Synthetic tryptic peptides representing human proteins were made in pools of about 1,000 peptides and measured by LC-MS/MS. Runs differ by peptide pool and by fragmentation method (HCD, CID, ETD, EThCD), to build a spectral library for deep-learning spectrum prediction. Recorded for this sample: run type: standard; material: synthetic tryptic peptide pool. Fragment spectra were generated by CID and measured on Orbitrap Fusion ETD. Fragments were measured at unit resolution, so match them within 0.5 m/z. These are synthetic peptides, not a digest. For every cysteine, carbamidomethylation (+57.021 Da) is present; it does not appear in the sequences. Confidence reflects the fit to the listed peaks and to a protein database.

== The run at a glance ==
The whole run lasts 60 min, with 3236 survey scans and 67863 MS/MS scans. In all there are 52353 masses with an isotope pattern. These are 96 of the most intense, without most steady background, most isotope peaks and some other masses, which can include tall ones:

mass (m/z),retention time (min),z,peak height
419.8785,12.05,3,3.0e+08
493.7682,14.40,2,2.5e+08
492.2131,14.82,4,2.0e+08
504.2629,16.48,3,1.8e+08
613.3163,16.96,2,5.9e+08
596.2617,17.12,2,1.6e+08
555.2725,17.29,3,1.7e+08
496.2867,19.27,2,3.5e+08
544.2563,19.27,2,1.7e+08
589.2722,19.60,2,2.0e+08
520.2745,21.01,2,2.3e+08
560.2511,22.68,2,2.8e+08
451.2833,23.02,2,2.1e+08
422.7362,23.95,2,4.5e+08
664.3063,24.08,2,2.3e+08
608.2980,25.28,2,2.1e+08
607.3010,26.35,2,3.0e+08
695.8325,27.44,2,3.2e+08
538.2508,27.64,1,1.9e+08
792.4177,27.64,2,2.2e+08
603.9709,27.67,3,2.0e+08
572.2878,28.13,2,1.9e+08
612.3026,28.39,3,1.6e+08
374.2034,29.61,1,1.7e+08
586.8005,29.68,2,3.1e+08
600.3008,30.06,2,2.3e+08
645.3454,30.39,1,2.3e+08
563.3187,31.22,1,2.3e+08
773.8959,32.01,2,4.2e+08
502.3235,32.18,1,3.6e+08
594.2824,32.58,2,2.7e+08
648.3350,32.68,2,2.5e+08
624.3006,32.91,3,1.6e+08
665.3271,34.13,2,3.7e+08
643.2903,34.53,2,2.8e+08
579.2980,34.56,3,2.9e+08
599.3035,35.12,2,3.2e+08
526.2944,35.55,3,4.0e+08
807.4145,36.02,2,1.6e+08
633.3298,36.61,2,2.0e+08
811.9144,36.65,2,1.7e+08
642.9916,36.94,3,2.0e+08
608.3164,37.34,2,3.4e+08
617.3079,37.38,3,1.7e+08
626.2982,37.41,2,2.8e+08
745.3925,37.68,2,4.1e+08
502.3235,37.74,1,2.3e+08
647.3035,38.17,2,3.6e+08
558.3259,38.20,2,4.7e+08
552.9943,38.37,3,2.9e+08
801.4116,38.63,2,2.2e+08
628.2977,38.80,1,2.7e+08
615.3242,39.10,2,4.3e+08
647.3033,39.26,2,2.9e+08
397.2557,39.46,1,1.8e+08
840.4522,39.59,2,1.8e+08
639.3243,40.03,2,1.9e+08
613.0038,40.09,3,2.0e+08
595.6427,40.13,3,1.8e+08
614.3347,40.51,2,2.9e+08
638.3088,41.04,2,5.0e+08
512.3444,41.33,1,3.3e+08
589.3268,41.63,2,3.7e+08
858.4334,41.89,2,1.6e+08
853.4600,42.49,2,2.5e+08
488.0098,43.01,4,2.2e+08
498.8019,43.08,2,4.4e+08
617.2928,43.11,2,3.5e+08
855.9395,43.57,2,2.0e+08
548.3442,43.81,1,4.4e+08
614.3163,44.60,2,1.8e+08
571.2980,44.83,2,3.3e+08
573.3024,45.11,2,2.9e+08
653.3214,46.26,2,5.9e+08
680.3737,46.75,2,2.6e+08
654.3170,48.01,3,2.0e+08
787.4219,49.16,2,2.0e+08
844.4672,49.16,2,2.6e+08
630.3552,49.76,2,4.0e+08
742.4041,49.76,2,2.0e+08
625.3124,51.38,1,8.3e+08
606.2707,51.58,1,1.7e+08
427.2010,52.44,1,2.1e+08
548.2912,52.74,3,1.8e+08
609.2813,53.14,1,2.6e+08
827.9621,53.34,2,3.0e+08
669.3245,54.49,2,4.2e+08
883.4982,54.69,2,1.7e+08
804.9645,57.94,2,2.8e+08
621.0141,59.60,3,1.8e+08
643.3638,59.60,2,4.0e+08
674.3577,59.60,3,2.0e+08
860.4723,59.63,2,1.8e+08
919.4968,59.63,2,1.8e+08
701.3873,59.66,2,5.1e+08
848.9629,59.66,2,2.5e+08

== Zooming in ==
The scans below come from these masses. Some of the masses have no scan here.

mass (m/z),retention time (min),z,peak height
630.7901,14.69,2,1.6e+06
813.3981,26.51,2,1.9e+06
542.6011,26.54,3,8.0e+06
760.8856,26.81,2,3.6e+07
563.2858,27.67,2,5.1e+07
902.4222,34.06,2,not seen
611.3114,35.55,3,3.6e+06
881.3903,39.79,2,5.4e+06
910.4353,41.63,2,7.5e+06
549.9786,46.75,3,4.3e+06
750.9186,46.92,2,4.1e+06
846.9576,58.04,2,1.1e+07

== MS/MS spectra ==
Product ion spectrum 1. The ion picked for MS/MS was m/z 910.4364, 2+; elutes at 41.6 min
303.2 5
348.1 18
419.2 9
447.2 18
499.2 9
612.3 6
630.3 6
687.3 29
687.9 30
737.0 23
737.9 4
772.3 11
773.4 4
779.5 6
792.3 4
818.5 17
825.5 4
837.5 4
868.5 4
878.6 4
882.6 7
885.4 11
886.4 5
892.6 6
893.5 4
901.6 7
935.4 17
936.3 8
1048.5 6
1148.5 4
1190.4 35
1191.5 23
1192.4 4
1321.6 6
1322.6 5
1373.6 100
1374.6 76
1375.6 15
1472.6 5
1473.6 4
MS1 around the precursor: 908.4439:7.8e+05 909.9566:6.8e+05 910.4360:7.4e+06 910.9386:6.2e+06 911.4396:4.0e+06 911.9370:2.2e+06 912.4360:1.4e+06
Likeliest peptide: AIYVPQNVYCIHVDE (prob. 0.99)
Peak identities:
y4 499.2
y5 612.3
y6 772.3
y7 935.4
y9 1148.5
y11 1373.6
y11^2+ 687.3
y12 1472.6
y12^2+ 737.0
y13^2+ 818.5
b3 348.1
b4 447.2
b8 885.4
b9 1048.5
b11 1321.6
b13^2+ 779.5
b8-17 868.5
b10-18 1190.4
a4 419.2
precursor-18^2+ 901.6
y6 13C 773.4
b8 13C 886.4
y7 13C 936.3
b10-18 13C 1191.5
b11 13C 1322.6
y11 13C 1374.6
y12 13C 1473.6

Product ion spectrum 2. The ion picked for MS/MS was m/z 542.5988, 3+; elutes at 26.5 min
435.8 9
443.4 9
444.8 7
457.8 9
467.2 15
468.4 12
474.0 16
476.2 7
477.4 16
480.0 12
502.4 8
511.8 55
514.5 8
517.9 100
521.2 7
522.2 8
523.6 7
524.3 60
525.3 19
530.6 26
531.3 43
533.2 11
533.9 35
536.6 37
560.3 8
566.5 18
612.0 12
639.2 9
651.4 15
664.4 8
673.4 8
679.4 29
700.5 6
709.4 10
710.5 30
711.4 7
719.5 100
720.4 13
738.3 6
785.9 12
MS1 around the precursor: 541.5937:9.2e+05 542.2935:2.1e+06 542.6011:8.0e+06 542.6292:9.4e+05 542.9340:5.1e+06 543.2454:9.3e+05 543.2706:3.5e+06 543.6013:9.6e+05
Likeliest peptide: NHEEEVNTLRSQLG (prob. 0.80)
Peak identities:
y5 560.3
y6 673.4
y8^2+ 444.8
b5 639.2
b6 738.3
b8^2+ 477.4
b9^2+ 533.9
b10^2+ 612.0
b12^2+ 719.5
b13^3+ 517.9
precursor-18^3+ 536.6

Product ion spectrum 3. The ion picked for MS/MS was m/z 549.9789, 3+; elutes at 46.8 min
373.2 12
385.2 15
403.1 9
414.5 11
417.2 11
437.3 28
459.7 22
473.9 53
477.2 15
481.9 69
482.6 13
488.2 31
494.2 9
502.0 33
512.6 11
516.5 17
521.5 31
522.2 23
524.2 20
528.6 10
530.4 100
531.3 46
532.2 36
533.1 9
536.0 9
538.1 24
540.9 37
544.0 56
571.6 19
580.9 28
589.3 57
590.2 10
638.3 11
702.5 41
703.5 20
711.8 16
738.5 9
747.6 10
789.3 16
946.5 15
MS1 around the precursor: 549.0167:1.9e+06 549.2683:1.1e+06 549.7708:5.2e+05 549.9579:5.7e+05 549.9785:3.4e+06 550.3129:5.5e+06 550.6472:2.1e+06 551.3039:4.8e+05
Likeliest peptide: GPAPLHFLLLTDTPR (prob. 0.99)
Peak identities:
y3 373.2
y4 488.2
y5 589.3
y6 702.5
y12^2+ 711.8
y13^2+ 747.6
b8^2+ 417.2
b9 946.5
b9^2+ 473.9
b10^2+ 530.4
b11^2+ 580.9
b12^2+ 638.3
b10-18^2+ 521.5
precursor-18^3+ 544.0
y5 13C 590.2
y6 13C 703.5

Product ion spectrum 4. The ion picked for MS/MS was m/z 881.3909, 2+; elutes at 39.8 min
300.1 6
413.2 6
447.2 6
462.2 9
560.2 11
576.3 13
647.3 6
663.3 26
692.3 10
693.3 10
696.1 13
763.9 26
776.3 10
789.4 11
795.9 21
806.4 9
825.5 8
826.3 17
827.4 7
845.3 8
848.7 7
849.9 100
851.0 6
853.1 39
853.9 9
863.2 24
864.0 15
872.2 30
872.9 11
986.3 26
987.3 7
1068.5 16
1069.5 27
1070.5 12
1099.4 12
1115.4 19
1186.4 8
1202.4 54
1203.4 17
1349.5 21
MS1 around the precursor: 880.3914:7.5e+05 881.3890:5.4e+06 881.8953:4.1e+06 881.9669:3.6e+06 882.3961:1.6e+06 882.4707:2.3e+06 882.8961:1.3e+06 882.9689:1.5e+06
Likeliest peptide: ALDLFSECYSNSEAR (prob. 0.99)
Peak identities:
y4 462.2
y5 576.3
y6 663.3
y7 826.3
y8 986.3
y9 1115.4
y10 1202.4
y11 1349.5
y13^2+ 789.4
b3 300.1
b4 413.2
b5 560.2
b6 647.3
b7 776.3
b9 1099.4
b10 1186.4
precursor-18^2+ 872.2
y7 13C 827.4
y8 13C 987.3
y10 13C 1203.4

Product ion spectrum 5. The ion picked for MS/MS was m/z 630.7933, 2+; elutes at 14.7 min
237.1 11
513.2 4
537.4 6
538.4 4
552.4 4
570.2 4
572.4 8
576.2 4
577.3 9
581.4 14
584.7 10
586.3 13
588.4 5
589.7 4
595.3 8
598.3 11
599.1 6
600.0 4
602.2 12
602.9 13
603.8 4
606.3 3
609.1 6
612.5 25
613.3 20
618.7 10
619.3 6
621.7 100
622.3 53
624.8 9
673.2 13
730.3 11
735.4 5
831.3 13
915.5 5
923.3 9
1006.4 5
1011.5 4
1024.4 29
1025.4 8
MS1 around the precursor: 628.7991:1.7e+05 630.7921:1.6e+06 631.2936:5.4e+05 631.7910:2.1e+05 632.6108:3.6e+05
Likeliest peptide: VHTGERPYACA (prob. 0.99)
Peak identities:
y8 923.3
y9 1024.4
b2 237.1
b9 1011.5
b10^2+ 586.3
y9-18 1006.4
y5 or y10^2+ 581.4
precursor-18^2+ 621.7
y9 13C 1025.4

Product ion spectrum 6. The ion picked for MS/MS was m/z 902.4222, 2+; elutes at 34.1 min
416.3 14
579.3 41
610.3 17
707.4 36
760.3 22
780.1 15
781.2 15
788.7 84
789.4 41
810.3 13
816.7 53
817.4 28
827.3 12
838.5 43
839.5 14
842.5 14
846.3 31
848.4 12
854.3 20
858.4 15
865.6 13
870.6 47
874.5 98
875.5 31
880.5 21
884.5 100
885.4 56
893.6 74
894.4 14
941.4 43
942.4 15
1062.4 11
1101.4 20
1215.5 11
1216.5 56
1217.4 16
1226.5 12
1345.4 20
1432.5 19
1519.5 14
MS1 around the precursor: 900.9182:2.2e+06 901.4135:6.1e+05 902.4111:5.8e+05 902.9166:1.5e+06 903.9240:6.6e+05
Likeliest peptide: TALSSENCSFQYQLR (prob. 0.99)
Peak identities:
y3 416.3
y4 579.3
y5 707.4
y6 854.3
y7 941.4
y8 1101.4
y9 1215.5
y13^2+ 816.7
b8-17 846.3
precursor-18^2+ 893.6
y7 13C 942.4

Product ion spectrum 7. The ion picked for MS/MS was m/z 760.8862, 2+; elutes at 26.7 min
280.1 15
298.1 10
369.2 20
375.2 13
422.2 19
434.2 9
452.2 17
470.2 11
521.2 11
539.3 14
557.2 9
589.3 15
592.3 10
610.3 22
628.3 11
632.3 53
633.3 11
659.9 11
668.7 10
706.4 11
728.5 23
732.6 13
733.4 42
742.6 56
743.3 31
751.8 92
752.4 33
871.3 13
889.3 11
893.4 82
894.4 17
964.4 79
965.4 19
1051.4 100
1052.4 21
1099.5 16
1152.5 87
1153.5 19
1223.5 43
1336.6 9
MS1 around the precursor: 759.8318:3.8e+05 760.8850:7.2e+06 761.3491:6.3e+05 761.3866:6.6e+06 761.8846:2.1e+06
Likeliest peptide: PSLATSACTPISTSK (prob. 0.99)
Peak identities:
y4 422.2
y6 632.3
y7 733.4
y8 893.4
y9 964.4
y10 1051.4
y11 1152.5
y12 1223.5
y13 1336.6
y13^2+ 668.7
b3 298.1
b4 369.2
b5 470.2
b6 557.2
b7 628.3
b9 889.3
b11 1099.5
y13-18^2+ 659.9
b3-18 280.1
b5-18 452.2
b6-18 539.3
b7-18 610.3
b9-18 871.3
precursor-18^2+ 751.8
y6 13C 633.3
y8 13C 894.4
y9 13C 965.4
y10 13C 1052.4
y11 13C 1153.5

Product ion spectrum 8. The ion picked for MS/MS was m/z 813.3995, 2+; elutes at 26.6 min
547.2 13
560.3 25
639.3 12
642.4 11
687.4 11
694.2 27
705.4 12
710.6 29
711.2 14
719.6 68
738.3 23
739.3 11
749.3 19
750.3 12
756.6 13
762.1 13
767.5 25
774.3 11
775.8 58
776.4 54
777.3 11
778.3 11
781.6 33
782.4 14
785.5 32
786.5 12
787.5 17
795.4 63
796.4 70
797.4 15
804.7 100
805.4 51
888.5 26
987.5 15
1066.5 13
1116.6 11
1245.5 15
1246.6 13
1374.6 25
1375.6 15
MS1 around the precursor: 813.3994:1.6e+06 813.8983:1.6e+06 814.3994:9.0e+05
Likeliest peptide: NHEEEVNTLRSQLG (prob. 0.99)
Peak identities:
y5 560.3
y7 774.3
y8 888.5
y9 987.5
y10 1116.6
y11 1245.5
y12 1374.6
y13^2+ 756.6
b5 639.3
b6 738.3
b9 1066.5
b12^2+ 719.6
b13^2+ 775.8
precursor-18^2+ 804.7
b6 13C 739.3
y11 13C 1246.6
y12 13C 1375.6

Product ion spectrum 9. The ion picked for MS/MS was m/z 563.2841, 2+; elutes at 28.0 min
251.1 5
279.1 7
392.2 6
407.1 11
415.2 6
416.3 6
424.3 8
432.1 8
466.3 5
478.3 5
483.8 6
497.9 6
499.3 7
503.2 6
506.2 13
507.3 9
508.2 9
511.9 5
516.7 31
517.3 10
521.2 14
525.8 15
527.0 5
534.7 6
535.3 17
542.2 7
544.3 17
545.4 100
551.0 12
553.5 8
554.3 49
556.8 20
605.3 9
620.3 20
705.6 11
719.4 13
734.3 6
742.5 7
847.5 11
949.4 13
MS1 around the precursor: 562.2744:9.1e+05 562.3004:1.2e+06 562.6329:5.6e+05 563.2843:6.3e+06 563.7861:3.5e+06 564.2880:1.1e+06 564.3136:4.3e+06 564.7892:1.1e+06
Likeliest peptide: MFQVVEKSTG (prob. 0.99)
Peak identities:
y4 392.2
y5 521.2
y6 620.3
y7 719.4
y8 847.5
y8^2+ 424.3
y9^2+ 497.9
b2 279.1
b3 407.1
b4 506.2
b5 605.3
b6 734.3
b8 949.4
b9^2+ 525.8
y5-18 503.2
y8-18^2+ 415.2
a2 251.1
a4 478.3
precursor-18^2+ 554.3

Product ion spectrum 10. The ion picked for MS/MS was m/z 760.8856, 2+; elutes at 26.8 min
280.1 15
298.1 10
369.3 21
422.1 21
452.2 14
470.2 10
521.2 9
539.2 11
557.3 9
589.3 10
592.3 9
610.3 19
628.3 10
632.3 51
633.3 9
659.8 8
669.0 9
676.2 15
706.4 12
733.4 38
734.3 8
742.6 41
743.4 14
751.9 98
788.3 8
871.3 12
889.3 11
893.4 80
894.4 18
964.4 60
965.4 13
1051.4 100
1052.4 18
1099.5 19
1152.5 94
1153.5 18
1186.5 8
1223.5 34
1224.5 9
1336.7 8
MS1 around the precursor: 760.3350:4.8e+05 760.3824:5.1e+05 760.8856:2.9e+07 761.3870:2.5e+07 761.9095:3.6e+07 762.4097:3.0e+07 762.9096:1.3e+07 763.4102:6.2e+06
The same precursor as scan 7 and at about the same time. The peaks in common include scan 7's y7, y8, y9, y10, y11, y12, y13 and y13^2+.
Likeliest peptide: PSLATSACTPISTSK (prob. 0.99)
Peak identities:
y4 422.1
y6 632.3
y7 733.4
y8 893.4
y9 964.4
y10 1051.4
y11 1152.5
y12 1223.5
y13 1336.7
y13^2+ 669.0
b3 298.1
b4 369.3
b5 470.2
b6 557.3
b7 628.3
b8 788.3
b9 889.3
b11 1099.5
b12 1186.5
y13-18^2+ 659.8
b3-18 280.1
b5-18 452.2
b6-18 539.2
b7-18 610.3
b9-18 871.3
precursor-18^2+ 751.9
y6 13C 633.3
y7 13C 734.3
y8 13C 894.4
y9 13C 965.4
y10 13C 1052.4
y11 13C 1153.5
y12 13C 1224.5

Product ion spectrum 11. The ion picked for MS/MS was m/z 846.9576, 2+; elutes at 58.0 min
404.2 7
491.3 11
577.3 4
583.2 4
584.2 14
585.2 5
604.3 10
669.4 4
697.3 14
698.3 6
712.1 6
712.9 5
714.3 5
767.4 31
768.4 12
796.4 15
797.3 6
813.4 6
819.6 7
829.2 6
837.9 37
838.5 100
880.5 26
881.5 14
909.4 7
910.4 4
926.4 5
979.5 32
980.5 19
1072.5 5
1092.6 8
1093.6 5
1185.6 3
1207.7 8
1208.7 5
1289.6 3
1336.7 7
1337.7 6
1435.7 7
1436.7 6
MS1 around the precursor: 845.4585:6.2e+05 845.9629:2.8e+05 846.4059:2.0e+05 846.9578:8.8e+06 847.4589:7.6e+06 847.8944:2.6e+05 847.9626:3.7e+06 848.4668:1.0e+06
Likeliest peptide: QEVEDIVIYLSSLGK (prob. 0.99)
Peak identities:
y4 404.2
y5 491.3
y6 604.3
y7 767.4
y8 880.5
y9 979.5
y10 1092.6
y11 1207.7
y12 1336.7
y13 1435.7
b6 714.3
b7 813.4
b8 926.4
b11 1289.6
b5-18 583.2
b5-17 584.2
b6-17 697.3
b7-17 796.4
b8-17 909.4
b9-17 1072.5
b10-17 1185.6
precursor-18^2+ 837.9
b5-17 13C 585.2
b6-17 13C 698.3
y7 13C 768.4
b7-17 13C 797.3
y8 13C 881.5
b8-17 13C 910.4
y9 13C 980.5
y10 13C 1093.6
y11 13C 1208.7
y12 13C 1337.7
y13 13C 1436.7

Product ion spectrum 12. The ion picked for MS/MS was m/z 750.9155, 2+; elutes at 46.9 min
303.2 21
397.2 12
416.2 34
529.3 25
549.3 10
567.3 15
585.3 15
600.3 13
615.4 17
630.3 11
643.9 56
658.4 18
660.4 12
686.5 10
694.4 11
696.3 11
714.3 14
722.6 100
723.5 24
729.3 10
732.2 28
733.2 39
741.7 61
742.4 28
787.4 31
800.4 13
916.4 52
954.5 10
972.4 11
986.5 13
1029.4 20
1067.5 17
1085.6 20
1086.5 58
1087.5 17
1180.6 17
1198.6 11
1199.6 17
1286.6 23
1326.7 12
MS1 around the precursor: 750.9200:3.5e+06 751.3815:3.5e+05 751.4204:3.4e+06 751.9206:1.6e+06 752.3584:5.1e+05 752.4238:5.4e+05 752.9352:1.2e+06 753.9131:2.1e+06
Likeliest peptide: TLSLGLEEELLQR (prob. 0.99)
Peak identities:
y2 303.2
y3 416.2
y4 529.3
y5 658.4
y6 787.4
y7 916.4
y8 1029.4
y9 1086.5
y10 1199.6
y10^2+ 600.3
y11 1286.6
y11^2+ 643.9
b6 585.3
b7 714.3
b9 972.4
b10 1085.6
b11 1198.6
b12 1326.7
b4-18 397.2
b6-18 567.3
b7-18 696.3
b9-18 954.5
b10-18 1067.5
b11-18 1180.6
precursor-18^2+ 741.7
y9 13C 1087.5

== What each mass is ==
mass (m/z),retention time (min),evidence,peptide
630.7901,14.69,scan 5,VHTGERPYACA
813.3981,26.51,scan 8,NHEEEVNTLRSQLG
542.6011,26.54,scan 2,NHEEEVNTLRSQLG (uncertain)
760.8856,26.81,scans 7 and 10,PSLATSACTPISTSK
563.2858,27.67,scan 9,MFQVVEKSTG
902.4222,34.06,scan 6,TALSSENCSFQYQLR
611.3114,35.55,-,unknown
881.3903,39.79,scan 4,ALDLFSECYSNSEAR
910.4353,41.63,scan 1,AIYVPQNVYCIHVDE
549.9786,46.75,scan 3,GPAPLHFLLLTDTPR
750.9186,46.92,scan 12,TLSLGLEEELLQR
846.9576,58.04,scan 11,QEVEDIVIYLSSLGK